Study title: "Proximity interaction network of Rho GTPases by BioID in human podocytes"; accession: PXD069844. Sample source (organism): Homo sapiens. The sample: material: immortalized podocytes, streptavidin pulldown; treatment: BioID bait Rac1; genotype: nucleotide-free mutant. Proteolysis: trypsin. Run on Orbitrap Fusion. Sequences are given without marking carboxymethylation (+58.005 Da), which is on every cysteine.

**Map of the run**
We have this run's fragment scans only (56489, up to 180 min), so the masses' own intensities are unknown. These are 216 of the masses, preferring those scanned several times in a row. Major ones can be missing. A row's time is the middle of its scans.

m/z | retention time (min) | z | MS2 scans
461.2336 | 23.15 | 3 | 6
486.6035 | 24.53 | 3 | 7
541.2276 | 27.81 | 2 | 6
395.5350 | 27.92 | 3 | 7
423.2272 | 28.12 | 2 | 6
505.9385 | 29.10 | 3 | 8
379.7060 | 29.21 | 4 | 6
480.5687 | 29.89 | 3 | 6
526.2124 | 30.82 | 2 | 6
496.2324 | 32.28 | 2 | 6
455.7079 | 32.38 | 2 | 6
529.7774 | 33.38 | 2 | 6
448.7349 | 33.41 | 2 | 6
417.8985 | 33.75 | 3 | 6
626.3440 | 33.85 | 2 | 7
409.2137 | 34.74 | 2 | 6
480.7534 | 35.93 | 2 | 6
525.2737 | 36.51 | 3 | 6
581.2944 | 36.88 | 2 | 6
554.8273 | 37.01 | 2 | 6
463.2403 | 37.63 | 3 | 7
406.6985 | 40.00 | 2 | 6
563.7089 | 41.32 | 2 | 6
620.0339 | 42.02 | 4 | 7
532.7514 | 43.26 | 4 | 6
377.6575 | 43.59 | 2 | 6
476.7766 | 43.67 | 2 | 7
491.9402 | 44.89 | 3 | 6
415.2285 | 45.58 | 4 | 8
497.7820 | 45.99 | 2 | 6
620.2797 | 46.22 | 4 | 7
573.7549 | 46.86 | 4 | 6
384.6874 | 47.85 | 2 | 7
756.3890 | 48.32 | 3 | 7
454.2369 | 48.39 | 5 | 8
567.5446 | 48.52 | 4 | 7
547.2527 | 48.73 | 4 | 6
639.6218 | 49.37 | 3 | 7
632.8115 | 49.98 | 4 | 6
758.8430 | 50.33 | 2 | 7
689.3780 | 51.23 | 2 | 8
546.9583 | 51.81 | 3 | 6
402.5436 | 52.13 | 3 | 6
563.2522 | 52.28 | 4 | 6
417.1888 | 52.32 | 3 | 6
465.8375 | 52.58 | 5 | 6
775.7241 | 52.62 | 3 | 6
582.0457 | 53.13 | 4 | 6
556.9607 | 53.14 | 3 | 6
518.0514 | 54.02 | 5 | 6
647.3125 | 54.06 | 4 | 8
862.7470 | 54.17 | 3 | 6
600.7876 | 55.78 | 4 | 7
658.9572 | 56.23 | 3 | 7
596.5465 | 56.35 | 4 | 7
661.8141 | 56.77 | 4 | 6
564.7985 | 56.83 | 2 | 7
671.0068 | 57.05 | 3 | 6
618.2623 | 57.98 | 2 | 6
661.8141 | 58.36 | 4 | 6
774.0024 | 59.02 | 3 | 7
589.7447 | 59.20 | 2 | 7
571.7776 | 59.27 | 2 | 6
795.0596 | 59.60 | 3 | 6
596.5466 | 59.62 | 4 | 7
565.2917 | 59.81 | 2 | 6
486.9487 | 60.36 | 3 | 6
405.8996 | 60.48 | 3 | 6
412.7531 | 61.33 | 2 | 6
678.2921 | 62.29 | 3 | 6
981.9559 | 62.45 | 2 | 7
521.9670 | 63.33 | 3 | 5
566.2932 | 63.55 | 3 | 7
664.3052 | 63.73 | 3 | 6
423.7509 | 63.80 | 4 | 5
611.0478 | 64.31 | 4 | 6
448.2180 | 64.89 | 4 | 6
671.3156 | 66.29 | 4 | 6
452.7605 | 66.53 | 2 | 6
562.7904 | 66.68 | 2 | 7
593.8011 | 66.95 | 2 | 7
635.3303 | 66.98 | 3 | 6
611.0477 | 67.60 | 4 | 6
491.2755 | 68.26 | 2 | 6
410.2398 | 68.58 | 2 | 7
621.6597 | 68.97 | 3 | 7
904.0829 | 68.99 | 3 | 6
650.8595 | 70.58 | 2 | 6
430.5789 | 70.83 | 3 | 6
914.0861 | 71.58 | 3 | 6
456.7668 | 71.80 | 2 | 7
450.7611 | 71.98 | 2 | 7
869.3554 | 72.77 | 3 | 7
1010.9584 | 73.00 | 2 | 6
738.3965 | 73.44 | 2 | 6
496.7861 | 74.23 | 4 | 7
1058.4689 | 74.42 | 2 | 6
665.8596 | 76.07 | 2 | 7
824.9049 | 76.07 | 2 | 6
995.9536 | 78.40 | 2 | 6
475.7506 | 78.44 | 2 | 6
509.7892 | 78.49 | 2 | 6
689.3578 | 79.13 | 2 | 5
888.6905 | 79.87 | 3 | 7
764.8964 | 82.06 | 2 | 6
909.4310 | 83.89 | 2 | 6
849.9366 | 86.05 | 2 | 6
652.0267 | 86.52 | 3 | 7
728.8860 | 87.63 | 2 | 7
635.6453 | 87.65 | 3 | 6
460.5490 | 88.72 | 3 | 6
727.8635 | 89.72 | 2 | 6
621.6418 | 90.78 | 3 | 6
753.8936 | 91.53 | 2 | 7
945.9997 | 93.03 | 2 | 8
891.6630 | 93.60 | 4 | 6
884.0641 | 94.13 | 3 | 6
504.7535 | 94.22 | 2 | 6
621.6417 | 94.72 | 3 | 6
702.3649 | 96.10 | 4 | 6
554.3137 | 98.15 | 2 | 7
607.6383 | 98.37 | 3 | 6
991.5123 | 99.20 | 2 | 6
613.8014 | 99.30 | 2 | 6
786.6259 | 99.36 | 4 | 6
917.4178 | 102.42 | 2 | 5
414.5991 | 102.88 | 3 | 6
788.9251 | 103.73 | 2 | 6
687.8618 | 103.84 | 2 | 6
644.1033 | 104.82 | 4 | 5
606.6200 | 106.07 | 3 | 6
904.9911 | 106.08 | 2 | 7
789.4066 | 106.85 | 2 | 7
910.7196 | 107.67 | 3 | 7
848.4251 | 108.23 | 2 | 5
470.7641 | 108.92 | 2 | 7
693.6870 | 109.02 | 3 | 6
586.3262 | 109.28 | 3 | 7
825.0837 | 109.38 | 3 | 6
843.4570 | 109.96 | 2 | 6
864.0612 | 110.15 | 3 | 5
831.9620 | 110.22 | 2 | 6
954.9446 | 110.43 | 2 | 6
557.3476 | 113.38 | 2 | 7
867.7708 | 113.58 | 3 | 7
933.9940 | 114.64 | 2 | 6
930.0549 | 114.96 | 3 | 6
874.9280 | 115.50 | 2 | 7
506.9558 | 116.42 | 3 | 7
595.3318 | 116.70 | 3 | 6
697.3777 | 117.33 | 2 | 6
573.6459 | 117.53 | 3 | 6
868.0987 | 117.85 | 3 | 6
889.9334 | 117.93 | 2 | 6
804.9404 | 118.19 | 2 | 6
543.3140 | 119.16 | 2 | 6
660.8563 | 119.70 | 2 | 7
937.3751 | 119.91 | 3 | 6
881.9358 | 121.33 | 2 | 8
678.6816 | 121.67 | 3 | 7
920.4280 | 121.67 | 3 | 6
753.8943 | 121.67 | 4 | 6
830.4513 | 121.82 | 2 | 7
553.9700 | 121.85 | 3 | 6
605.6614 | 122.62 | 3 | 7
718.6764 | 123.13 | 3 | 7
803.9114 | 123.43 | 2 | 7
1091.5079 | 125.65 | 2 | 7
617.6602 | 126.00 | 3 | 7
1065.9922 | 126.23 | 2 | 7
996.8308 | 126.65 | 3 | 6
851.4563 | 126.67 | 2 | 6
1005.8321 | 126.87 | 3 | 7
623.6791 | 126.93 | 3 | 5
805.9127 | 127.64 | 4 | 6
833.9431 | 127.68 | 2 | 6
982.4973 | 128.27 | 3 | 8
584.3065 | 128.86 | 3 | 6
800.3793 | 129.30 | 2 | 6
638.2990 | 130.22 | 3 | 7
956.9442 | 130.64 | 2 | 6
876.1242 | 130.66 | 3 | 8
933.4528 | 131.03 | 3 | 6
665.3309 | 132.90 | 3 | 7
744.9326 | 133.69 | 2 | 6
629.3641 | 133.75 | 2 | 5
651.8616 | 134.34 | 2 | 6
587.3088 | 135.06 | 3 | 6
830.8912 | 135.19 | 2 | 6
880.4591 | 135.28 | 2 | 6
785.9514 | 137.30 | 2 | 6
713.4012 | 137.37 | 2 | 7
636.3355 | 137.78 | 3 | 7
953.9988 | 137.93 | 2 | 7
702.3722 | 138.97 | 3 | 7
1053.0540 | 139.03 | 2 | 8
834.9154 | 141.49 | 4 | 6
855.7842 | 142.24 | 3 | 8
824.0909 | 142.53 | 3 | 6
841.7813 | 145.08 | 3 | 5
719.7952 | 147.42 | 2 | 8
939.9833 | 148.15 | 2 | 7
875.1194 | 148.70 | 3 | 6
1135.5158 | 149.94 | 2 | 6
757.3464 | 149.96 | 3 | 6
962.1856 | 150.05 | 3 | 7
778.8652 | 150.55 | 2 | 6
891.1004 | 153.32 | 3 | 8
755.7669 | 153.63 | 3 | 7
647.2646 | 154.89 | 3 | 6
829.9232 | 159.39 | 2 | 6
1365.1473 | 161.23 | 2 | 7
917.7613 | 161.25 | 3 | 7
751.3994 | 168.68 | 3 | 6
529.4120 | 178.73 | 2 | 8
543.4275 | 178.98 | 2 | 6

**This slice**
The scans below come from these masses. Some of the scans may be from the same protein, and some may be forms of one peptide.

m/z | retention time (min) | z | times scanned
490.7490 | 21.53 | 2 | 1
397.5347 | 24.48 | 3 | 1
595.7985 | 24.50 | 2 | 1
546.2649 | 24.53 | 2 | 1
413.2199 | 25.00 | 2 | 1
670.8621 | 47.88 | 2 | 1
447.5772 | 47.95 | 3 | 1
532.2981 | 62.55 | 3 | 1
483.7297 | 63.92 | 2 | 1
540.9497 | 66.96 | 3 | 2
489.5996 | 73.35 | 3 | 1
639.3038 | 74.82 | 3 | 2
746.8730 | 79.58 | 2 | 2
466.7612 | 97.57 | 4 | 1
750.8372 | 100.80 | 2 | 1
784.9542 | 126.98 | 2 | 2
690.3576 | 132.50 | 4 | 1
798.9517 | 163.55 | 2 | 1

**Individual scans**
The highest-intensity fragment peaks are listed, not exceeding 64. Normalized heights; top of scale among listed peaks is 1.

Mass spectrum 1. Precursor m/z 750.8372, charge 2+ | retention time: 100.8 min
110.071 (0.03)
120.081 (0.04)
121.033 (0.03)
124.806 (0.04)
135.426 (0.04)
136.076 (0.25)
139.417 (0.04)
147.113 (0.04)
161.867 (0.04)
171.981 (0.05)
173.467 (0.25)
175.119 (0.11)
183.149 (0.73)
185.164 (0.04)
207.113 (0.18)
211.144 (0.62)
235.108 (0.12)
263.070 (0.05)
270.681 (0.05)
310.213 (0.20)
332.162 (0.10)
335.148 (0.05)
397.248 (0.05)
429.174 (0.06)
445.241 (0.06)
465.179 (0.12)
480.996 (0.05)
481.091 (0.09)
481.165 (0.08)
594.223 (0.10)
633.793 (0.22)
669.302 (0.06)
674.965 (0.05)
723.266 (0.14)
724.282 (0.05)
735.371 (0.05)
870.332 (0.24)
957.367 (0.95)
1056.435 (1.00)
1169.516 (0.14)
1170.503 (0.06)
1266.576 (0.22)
Possible peptides:
1. YAPIVSFEECER - 99%
From: Uveal autoantigen with coiled-coil domains and ankyrin repeats (UACA, Q9BZF9)
Interpreted peaks:
imm. F: 120.081
imm. Y: 136.076
y1: 175.119
internal-PI-CO: 183.149
a2: 207.113
internal-PI: 211.144
b2: 235.108
internal-PIV: 310.213
b3: 332.162
internal-PIVS: 397.248
b4: 445.241
y3: 465.179
y4: 594.223
y10(2+): 633.793
y11(2+): 669.302
y5: 723.266
y6: 870.332
y7: 957.367
y8: 1056.435
y9: 1169.516
y10: 1266.576

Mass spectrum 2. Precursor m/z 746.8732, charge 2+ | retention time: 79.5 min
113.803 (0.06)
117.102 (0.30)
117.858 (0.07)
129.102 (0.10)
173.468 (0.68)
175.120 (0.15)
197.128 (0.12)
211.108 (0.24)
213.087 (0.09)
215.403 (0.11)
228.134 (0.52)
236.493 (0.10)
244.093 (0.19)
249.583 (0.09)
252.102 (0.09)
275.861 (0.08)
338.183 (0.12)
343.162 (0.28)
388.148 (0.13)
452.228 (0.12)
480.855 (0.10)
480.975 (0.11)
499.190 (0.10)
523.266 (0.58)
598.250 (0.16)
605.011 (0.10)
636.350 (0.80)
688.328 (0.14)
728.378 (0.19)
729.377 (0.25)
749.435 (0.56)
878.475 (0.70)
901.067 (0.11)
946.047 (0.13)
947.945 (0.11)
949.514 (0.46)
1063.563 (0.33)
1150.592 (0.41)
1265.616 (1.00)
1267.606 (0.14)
Possible peptides:
1. VQDSNAEILANYR - 99%
From: Uveal autoantigen with coiled-coil domains and ankyrin repeats (UACA, Q9BZF9)
Interpreted peaks:
y1: 175.120
b2-NH3: 211.108
b2: 228.134
internal-QD: 244.093
y2: 338.183
b3: 343.162
internal-DSNA: 388.148
y3: 452.228
y4: 523.266
b6-NH3: 598.250
y5: 636.350
y6: 749.435
y7: 878.475
y8: 949.514
y9: 1063.563
y10: 1150.592
y11: 1265.616

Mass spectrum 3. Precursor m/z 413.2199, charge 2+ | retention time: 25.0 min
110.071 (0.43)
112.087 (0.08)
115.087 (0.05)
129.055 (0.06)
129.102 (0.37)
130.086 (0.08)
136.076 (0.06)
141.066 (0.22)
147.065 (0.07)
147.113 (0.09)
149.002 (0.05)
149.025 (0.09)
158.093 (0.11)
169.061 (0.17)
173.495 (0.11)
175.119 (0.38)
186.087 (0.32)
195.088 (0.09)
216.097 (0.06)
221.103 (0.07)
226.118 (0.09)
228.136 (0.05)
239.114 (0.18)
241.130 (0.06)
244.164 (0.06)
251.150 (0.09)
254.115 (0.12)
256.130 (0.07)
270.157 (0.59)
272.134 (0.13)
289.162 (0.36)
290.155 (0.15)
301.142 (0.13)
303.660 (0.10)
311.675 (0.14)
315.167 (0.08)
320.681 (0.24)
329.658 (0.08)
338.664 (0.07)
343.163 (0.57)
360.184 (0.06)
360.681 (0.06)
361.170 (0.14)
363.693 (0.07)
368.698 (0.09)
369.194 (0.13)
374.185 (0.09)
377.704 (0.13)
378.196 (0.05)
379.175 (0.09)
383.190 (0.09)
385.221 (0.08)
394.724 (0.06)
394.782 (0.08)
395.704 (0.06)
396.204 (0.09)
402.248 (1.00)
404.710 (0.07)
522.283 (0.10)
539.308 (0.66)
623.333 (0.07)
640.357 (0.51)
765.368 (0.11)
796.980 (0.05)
Possible peptides:
1. ANTHLNR - 99%
From: Kinesin-like protein KIF23 (KIF23, Q02241)
Interpreted peaks:
imm. H: 110.071
imm. R-NH3: 112.087
a2: 158.093
b2-NH3: 169.061
y1: 175.119
b2: 186.087
internal-NT: 216.097
internal-TH-H2O: 221.103
internal-LN: 228.136
internal-TH: 239.114
internal-HL: 251.150
y4(2+): 270.157
y2-NH3: 272.134
y2: 289.162
y5-H2O(2+): 311.675
y5(2+): 320.681
y6-H2O(2+): 368.698
y6-NH3(2+): 369.194
y6(2+): 377.704
y3-NH3: 385.221
y3: 402.248
precursor-NH3(2+): 404.710
y4-NH3: 522.283
y4: 539.308
y5-NH3: 623.333
y5: 640.357

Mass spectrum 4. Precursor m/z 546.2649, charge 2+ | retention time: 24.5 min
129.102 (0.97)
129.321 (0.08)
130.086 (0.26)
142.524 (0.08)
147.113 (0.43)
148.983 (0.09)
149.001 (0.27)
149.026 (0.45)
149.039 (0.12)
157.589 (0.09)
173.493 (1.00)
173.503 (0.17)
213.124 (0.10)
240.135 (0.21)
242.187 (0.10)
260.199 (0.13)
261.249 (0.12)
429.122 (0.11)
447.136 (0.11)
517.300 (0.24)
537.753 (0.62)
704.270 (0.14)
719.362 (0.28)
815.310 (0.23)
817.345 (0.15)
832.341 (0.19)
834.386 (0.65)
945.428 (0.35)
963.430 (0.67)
Possible peptides:
1. KEDSDEQIK - 99%
From: Uveal autoantigen with coiled-coil domains and ankyrin repeats (UACA, Q9BZF9)
Interpreted peaks:
y1-H2O: 129.102
y1-NH3: 130.086
y1: 147.113
b2-H2O: 240.135
y2-H2O: 242.187
y2: 260.199
internal-EDSD: 447.136
y4: 517.300
precursor-NH3(2+): 537.753
b6: 704.270
y6: 719.362
b7-NH3: 815.310
y7-NH3: 817.345
b7: 832.341
y7: 834.386
b8: 945.428
y8: 963.430

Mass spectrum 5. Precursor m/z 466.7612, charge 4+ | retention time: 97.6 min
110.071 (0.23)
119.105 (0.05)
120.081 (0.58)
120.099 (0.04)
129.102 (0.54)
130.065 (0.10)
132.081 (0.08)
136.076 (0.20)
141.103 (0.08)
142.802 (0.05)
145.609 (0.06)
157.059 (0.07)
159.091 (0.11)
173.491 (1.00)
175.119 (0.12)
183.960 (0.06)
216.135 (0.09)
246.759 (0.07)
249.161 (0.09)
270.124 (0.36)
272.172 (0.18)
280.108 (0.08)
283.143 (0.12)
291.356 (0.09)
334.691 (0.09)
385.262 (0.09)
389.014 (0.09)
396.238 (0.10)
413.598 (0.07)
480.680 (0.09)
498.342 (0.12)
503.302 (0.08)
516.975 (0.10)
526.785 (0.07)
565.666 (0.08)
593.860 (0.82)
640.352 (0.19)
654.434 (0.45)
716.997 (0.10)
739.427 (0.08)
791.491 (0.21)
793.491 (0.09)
Possible peptides:
1. EWFSKPANLHGVILPR - 99%
From: Myotubularin-related protein 10 (MTMR10, Q9NXD2)
Interpreted peaks:
imm. H: 110.071
imm. F: 120.081
imm. W: 159.091
y1: 175.119
internal-SK: 216.135
y2: 272.172
internal-PAN: 283.143
y3: 385.262
y11(3+): 396.238
y4: 498.342
y14(3+): 516.975
y11(2+): 593.860
y6: 654.434
y7: 791.491

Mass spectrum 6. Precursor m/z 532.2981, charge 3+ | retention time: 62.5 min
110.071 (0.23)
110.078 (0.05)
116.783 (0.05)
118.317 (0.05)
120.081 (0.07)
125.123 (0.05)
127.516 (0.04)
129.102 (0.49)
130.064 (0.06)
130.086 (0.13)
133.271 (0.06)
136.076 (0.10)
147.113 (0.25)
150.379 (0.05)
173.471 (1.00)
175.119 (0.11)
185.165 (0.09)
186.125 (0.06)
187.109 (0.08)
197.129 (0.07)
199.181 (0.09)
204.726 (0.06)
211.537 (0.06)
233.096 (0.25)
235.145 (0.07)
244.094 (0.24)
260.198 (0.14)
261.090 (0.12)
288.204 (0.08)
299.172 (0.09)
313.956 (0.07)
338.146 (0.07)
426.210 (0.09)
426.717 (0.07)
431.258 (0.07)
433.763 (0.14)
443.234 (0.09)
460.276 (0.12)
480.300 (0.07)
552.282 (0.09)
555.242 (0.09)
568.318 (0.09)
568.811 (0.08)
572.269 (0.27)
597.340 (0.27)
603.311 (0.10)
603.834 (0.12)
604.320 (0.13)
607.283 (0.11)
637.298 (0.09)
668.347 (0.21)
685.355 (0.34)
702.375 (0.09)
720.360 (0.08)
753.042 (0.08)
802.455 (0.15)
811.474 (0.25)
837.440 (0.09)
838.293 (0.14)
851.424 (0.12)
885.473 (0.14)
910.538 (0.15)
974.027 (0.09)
Possible peptides:
1. KGQEEIVTLHAEIK - 99%
From: Uveal autoantigen with coiled-coil domains and ankyrin repeats (UACA, Q9BZF9)
Interpreted peaks:
imm. H: 110.071
y1-H2O: 129.102
y1-NH3: 130.086
y1: 147.113
b2: 186.125
y2: 260.198
y5(2+): 299.172
internal-HAE: 338.146
b8(2+): 443.234
y4: 460.276
b5-NH3: 555.242
b10(2+): 568.318
b5: 572.269
y5: 597.340
b11(2+): 603.834
b12(2+): 668.347
b6: 685.355
y7: 811.474
b8: 885.473
y8: 910.538

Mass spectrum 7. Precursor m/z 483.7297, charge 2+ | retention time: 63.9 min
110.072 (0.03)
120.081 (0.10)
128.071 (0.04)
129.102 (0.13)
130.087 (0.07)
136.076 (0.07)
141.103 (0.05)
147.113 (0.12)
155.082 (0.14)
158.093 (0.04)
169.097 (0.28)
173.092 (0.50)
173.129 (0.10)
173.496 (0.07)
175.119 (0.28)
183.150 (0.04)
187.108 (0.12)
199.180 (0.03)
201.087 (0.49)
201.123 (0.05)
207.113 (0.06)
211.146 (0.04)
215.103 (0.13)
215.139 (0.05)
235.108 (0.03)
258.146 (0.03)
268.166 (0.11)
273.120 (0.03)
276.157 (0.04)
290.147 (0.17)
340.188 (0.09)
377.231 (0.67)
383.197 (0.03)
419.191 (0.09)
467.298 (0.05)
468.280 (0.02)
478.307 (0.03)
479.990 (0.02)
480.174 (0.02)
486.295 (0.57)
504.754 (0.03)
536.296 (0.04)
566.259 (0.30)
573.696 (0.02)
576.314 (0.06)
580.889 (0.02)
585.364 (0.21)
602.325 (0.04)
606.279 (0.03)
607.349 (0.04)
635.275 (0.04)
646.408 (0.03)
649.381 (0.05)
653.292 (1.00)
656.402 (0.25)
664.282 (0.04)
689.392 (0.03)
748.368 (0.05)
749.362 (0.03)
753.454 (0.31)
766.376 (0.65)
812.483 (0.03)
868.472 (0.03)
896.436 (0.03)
Possible peptides:
1. AEISFEDR - 99%
From: Filamin-A (FLNA, P21333)
Interpreted peaks:
imm. F: 120.081
y1-NH3: 158.093
a2: 173.092
internal-IS-CO: 173.129
y1: 175.119
b2: 201.087
internal-IS: 201.123
internal-SF-CO: 207.113
internal-SF: 235.108
y2-NH3: 273.120
y2: 290.147
b4-H2O: 383.197
y3: 419.191
y4: 566.259
y5-H2O: 635.275
y5: 653.292
y6-H2O: 748.368
y6: 766.376

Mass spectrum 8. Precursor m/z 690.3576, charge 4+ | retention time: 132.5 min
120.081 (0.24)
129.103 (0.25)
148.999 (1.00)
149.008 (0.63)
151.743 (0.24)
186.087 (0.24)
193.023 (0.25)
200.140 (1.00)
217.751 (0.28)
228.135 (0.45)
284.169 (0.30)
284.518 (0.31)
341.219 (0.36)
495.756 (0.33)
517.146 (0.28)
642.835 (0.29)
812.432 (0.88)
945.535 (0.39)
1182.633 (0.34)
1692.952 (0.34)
Possible peptides:
1. NLLLGEHDVPLTCIEQIVTVNDHK - 60%
From: Myotubularin-related protein 10 (MTMR10, Q9NXD2), if the peptide is right
Interpreted peaks:
y1-H2O: 129.103
a2: 200.140
b2: 228.135
y2: 284.169
b3: 341.219
y7: 812.432
y10: 1182.633

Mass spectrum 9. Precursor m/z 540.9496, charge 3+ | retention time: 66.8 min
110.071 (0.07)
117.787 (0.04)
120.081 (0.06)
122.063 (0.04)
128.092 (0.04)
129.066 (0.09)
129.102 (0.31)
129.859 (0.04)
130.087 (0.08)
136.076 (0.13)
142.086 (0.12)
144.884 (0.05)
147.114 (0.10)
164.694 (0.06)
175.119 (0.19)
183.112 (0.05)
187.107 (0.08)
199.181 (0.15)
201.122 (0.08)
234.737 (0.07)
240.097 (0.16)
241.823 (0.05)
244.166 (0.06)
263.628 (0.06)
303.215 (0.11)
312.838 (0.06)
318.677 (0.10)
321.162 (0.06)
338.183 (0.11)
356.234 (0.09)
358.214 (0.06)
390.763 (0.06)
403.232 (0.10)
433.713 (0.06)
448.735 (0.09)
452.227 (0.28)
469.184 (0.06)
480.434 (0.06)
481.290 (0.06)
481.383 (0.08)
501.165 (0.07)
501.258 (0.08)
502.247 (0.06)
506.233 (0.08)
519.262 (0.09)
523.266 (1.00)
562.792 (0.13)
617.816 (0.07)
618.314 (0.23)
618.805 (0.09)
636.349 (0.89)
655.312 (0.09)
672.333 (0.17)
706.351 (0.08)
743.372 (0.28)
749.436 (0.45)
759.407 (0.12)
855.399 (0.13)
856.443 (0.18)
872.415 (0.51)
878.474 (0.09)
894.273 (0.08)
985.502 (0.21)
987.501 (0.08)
Compared with scan 2, the neutral mass is about 128.10 Da heavier. Shared peaks include scan 2's y1, y2, y3, y4, y5, y6 and y7. Shifted by that mass: that scan's b2 to 356.234 (b3 here).
Possible peptides:
1. KVQDSNAEILANYR - 99%
From: Uveal autoantigen with coiled-coil domains and ankyrin repeats (UACA, Q9BZF9)
Interpreted peaks:
imm. Y: 136.076
y1: 175.119
y5(2+): 318.677
y2: 338.183
b3: 356.234
y3: 452.227
y4-NH3: 506.233
y4: 523.266
y5: 636.349
b6-NH3: 655.312
b6: 672.333
b7: 743.372
y6: 749.436
b8-NH3: 855.399
b8: 872.415
y7: 878.474
b9: 985.502

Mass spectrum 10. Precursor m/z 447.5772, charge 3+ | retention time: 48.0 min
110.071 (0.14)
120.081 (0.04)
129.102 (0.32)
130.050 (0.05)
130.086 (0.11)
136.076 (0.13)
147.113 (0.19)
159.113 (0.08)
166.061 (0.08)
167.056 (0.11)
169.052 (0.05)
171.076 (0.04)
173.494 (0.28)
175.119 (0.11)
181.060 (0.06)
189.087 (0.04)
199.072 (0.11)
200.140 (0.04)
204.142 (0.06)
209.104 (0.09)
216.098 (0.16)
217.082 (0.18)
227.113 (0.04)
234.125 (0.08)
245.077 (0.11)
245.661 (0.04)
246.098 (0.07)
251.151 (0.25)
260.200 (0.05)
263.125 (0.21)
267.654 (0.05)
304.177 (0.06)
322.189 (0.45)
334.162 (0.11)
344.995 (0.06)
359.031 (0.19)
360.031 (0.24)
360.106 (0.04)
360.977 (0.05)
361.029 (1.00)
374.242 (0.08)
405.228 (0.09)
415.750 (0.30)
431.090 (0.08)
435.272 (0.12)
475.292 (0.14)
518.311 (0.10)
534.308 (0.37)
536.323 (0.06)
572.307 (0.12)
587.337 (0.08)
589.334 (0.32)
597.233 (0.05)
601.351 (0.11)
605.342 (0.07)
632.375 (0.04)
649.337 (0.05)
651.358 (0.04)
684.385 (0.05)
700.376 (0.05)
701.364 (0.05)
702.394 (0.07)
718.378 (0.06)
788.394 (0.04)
Possible peptides:
1. IHALTSENTNLK - 99%
From: Uveal autoantigen with coiled-coil domains and ankyrin repeats (UACA, Q9BZF9)
Interpreted peaks:
imm. H: 110.071
y1-H2O: 129.102
y1-NH3: 130.086
y1: 147.113
b2: 251.151
y2: 260.200
b3-H2O: 304.177
b3: 322.189
y3: 374.242
b4: 435.272
y4: 475.292
b5-H2O: 518.311
b5: 536.323
y5-NH3: 572.307
y5: 589.334
b6-H2O: 605.342
y6-H2O: 700.376
y6: 718.378
y7-NH3: 788.394

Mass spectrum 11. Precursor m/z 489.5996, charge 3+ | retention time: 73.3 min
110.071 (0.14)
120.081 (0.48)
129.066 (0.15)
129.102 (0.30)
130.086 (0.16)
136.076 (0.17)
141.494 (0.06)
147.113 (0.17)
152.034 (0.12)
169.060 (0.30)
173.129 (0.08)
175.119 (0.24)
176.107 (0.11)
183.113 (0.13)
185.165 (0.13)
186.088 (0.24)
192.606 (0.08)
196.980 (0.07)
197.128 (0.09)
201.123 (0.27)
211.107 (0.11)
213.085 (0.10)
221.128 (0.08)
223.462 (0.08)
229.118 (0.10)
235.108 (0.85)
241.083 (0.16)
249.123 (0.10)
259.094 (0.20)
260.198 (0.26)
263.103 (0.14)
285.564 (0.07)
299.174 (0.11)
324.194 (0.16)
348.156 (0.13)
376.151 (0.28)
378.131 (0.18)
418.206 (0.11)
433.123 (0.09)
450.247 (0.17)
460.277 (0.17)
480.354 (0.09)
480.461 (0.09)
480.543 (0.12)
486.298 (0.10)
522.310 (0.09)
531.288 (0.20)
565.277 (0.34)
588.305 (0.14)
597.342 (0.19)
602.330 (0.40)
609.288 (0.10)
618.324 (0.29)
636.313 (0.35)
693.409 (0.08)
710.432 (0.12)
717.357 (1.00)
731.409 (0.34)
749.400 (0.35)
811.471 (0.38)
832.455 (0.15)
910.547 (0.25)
Against scan 6, the neutral mass is about 128.10 Da lighter. Recurring here: that scan's y1, y2, y4, y5, y5(2+), y7 and y8.
Possible peptides:
1. GQEEIVTLHAEIK - 99%
From: Uveal autoantigen with coiled-coil domains and ankyrin repeats (UACA, Q9BZF9)
Interpreted peaks:
imm. H: 110.071
y1-H2O: 129.102
y1-NH3: 130.086
y1: 147.113
b2-NH3: 169.060
b2: 186.088
y2: 260.198
y5(2+): 299.174
y4: 460.277
y5: 597.342
y6: 710.432
y7: 811.471
y8: 910.547

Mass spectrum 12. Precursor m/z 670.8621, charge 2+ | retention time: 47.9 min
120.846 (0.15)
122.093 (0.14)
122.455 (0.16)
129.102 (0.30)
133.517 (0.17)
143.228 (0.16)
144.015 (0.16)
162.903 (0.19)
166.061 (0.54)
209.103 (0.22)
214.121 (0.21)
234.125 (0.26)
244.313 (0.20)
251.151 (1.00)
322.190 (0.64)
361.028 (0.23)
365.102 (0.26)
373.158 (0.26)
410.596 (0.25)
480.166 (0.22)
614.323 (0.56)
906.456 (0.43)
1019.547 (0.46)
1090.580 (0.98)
Possible peptides:
1. IHALTSENTNLK - 90%
From: Uveal autoantigen with coiled-coil domains and ankyrin repeats (UACA, Q9BZF9)
Interpreted peaks:
y1-H2O: 129.102
internal-HA: 209.103
b2: 251.151
b3: 322.190
y11(2+): 614.323
y8: 906.456
y9: 1019.547
y10: 1090.580

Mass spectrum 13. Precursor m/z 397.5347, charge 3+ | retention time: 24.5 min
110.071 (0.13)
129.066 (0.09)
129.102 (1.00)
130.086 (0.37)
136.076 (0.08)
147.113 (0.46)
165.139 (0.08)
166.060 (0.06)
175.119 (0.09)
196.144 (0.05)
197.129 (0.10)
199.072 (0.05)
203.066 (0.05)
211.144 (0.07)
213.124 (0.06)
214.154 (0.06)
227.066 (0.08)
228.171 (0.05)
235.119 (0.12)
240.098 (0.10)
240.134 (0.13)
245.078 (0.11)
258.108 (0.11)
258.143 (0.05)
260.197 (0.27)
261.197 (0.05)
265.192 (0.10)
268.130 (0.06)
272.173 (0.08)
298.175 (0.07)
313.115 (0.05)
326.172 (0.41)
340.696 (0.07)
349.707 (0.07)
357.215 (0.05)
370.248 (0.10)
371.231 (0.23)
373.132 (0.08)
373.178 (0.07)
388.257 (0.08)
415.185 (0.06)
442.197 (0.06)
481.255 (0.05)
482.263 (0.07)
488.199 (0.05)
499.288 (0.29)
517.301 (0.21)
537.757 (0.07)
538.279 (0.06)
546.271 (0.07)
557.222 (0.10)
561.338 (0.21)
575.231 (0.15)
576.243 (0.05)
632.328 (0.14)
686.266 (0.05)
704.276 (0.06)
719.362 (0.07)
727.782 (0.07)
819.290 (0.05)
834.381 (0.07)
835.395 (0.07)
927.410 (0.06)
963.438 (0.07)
Compared with scan 4, the neutral mass is about 99.07 Da heavier. The peaks in common include that scan's y1, y2, y4, y6, y7 and y8.
Possible peptides:
1. VKEDSDEQIK - 99%
From: Uveal autoantigen with coiled-coil domains and ankyrin repeats (UACA, Q9BZF9)
Interpreted peaks:
y1-H2O: 129.102
y1-NH3: 130.086
y1: 147.113
b2-NH3: 211.144
b2: 228.171
y2: 260.197
b3: 357.215
y3-H2O: 370.248
y3-NH3: 371.231
y3: 388.257
y4-H2O: 499.288
y4: 517.301
y9-NH3(2+): 537.757
y9(2+): 546.271
y5: 632.328
y6: 719.362
y7: 834.381
y8: 963.438

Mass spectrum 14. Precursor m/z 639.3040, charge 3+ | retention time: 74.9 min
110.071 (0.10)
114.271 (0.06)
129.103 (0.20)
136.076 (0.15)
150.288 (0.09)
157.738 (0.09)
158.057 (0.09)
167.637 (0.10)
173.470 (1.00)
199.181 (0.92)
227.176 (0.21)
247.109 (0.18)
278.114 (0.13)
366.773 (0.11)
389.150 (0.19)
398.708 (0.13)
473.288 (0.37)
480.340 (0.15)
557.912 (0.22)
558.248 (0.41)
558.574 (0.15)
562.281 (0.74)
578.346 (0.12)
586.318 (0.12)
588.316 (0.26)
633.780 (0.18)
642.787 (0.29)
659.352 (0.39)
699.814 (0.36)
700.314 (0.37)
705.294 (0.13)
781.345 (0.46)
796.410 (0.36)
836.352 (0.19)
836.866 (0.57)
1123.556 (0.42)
Possible peptides:
1. LLQYNCPTEHADLQGR - 99%
From: Uveal autoantigen with coiled-coil domains and ankyrin repeats (UACA, Q9BZF9)
Interpreted peaks:
imm. H: 110.071
imm. Y: 136.076
a2: 199.181
b2: 227.176
internal-YN: 278.114
y7(2+): 398.708
y4: 473.288
y10(2+): 562.281
y5: 588.316
y11-H2O(2+): 633.780
y11(2+): 642.787
y6: 659.352
y12(2+): 699.814
y12(2+) iso1: 700.314
y13(2+): 781.345
y7: 796.410
y14-NH3(2+): 836.866
y10: 1123.556

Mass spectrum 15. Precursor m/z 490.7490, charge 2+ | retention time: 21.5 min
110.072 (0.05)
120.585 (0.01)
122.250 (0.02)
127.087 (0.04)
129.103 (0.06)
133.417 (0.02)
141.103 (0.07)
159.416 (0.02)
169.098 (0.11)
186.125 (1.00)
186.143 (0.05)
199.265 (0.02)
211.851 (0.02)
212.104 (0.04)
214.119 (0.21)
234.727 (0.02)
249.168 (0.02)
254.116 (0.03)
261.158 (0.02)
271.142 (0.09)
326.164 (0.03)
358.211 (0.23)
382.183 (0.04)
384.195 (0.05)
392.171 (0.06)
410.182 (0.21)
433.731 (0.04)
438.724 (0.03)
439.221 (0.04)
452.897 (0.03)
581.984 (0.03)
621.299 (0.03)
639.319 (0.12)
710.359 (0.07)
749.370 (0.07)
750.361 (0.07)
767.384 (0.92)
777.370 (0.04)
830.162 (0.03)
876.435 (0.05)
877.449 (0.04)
Possible peptides:
1. NVGAGSHPNK - 99%
From: Filamin-A (FLNA, P21333)
Interpreted peaks:
imm. H: 110.072
y1-H2O: 129.103
a2: 186.125
internal-PN: 212.104
b2: 214.119
b3-NH3: 254.116
y2: 261.158
b3: 271.142
y3: 358.211
y8(2+): 384.195
y9(2+): 433.731
y6: 639.319
y7: 710.359
y8-H2O: 749.370
y8-NH3: 750.361
y8: 767.384

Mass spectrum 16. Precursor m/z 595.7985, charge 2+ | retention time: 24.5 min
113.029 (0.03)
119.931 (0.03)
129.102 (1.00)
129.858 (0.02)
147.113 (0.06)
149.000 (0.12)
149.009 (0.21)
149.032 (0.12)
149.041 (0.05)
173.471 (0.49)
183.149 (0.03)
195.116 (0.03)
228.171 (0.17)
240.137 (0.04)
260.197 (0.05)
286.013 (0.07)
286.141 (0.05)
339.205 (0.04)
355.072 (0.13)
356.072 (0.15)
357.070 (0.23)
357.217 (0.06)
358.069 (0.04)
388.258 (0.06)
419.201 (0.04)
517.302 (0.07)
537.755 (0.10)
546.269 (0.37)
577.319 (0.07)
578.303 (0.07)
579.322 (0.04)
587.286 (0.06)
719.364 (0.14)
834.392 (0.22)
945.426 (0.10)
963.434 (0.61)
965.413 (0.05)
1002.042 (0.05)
The same neutral mass as scan 13, at another charge and at about the same time. Recurring here: scan 13's y1, y2, y3, y4, y6, y7, y8 and y9(2+).
Possible peptides:
1. VKEDSDEQIK - 99%
From: Uveal autoantigen with coiled-coil domains and ankyrin repeats (UACA, Q9BZF9)
Interpreted peaks:
y1-H2O: 129.102
y1: 147.113
b2: 228.171
y2: 260.197
b3-H2O: 339.205
b3: 357.217
y3: 388.258
y4: 517.302
y9-NH3(2+): 537.755
y9(2+): 546.269
precursor-NH3(2+): 587.286
y6: 719.364
y7: 834.392
y8-H2O: 945.426
y8: 963.434

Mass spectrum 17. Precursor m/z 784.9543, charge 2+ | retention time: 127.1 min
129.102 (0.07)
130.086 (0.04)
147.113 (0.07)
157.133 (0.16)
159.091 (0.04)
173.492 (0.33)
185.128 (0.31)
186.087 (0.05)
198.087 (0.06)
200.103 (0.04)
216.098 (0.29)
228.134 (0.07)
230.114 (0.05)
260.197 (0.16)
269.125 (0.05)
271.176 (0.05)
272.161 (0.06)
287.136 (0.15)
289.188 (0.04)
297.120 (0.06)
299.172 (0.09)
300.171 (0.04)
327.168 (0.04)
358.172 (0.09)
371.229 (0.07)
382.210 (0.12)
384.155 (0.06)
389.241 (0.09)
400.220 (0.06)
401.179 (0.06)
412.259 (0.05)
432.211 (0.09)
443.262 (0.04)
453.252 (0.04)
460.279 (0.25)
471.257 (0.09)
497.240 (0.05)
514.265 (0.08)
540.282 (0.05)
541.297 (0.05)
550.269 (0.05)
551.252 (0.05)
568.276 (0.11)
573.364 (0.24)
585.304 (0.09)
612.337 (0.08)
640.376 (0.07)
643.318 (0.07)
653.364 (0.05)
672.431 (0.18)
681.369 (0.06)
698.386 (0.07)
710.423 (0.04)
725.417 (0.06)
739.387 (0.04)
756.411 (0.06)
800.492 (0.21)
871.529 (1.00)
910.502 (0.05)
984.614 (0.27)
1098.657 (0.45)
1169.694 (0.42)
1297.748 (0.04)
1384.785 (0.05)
Possible peptides:
1. LASQANIAQVLAELK - 99%
From: AP-2 complex subunit beta (AP2B1, P63010) (or a close relative)
Interpreted peaks:
y1-H2O: 129.102
y1-NH3: 130.086
y1: 147.113
a2: 157.133
b2: 185.128
internal-AN: 186.087
internal-SQ-H2O: 198.087
internal-QA: 200.103
internal-SQ: 216.098
internal-NI: 228.134
y2: 260.197
internal-ASQ-H2O: 269.125
b3: 272.161
internal-ASQ: 287.136
internal-ANI: 299.172
internal-ASQA: 358.172
y3-H2O: 371.229
b4-H2O: 382.210
y3: 389.241
b4: 400.220
internal-SQAN: 401.179
internal-IAQV: 412.259
a5: 443.262
b5-H2O: 453.252
y4: 460.279
b5: 471.257
b6-NH3: 568.276
y5: 573.364
b6: 585.304
y12-H2O(2+): 640.376
y6: 672.431
b7: 698.386
y7: 800.492
y8: 871.529
y9: 984.614
y10: 1098.657
y11: 1169.694
y12: 1297.748
y13: 1384.785

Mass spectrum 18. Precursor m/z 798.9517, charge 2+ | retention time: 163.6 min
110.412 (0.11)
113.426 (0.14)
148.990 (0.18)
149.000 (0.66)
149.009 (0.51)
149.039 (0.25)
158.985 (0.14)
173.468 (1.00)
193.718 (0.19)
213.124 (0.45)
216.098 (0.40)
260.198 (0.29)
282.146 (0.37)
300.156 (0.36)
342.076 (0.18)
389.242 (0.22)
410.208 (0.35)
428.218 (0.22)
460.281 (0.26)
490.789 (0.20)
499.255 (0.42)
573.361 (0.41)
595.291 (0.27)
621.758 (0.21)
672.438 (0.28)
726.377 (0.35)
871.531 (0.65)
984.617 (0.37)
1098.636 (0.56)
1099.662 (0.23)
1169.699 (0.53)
Compared with scan 17, the neutral mass is about 27.99 Da heavier. Shared peaks include that scan's y2, y3, y4, y5, y6, y8, y9 and y11. Shifted by that mass: that scan's b2 to 213.124, b3 to 300.156, b4 to 428.218, b5 to 499.255, b7 to 726.377.
Possible peptides:
1. (+27.99)-LASQANIAQVLAELK - 90%
From: AP-2 complex subunit beta (AP2B1, P63010) (or a close relative)
Interpreted peaks:
b2: 213.124
internal-SQ: 216.098
y2: 260.198
b3-H2O: 282.146
b3: 300.156
y3: 389.242
b4-H2O: 410.208
b4: 428.218
y4: 460.281
b5: 499.255
y5: 573.361
b6-H2O: 595.291
y6: 672.438
b7: 726.377
y8: 871.531
y9: 984.617
y11: 1169.699

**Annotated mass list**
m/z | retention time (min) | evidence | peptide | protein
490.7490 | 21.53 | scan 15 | NVGAGSHPNK | FLNA
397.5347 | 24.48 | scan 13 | VKEDSDEQIK | UACA
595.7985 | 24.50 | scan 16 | VKEDSDEQIK | UACA
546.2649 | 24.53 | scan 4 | KEDSDEQIK | UACA
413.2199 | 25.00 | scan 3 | ANTHLNR | KIF23
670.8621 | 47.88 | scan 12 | IHALTSENTNLK | UACA
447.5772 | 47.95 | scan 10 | IHALTSENTNLK | UACA
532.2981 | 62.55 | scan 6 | KGQEEIVTLHAEIK | UACA
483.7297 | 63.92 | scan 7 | AEISFEDR | FLNA
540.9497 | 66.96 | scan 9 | KVQDSNAEILANYR | UACA
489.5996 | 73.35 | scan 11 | GQEEIVTLHAEIK | UACA
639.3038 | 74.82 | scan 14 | LLQYNCPTEHADLQGR | UACA
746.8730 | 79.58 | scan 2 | VQDSNAEILANYR | UACA
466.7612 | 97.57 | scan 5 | EWFSKPANLHGVILPR | MTMR10
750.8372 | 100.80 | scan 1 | YAPIVSFEECER | UACA
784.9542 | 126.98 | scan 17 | LASQANIAQVLAELK | AP2B1 (or a close relative)
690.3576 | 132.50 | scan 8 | NLLLGEHDVPLTCIEQIVTVNDHK (uncertain) | MTMR10, if the peptide is right
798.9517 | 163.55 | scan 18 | (+27.99)-LASQANIAQVLAELK | AP2B1 (or a close relative)

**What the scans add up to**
- Scans 1, 2, 4, 6, 9, 10, 11, 12, 13, 14 and 16: 9 peptides of Uveal autoantigen with coiled-coil domains and ankyrin repeats (UACA, Q9BZF9). These scans cover residues 120-135, 484-493, 841-852, 941-968 and 985-996 of its 1416 residues.
- Scans 7 and 15: 2 peptides of Filamin-A (FLNA, P21333). These scans cover residues 762-771 and 2281-2288 of its 2647 residues.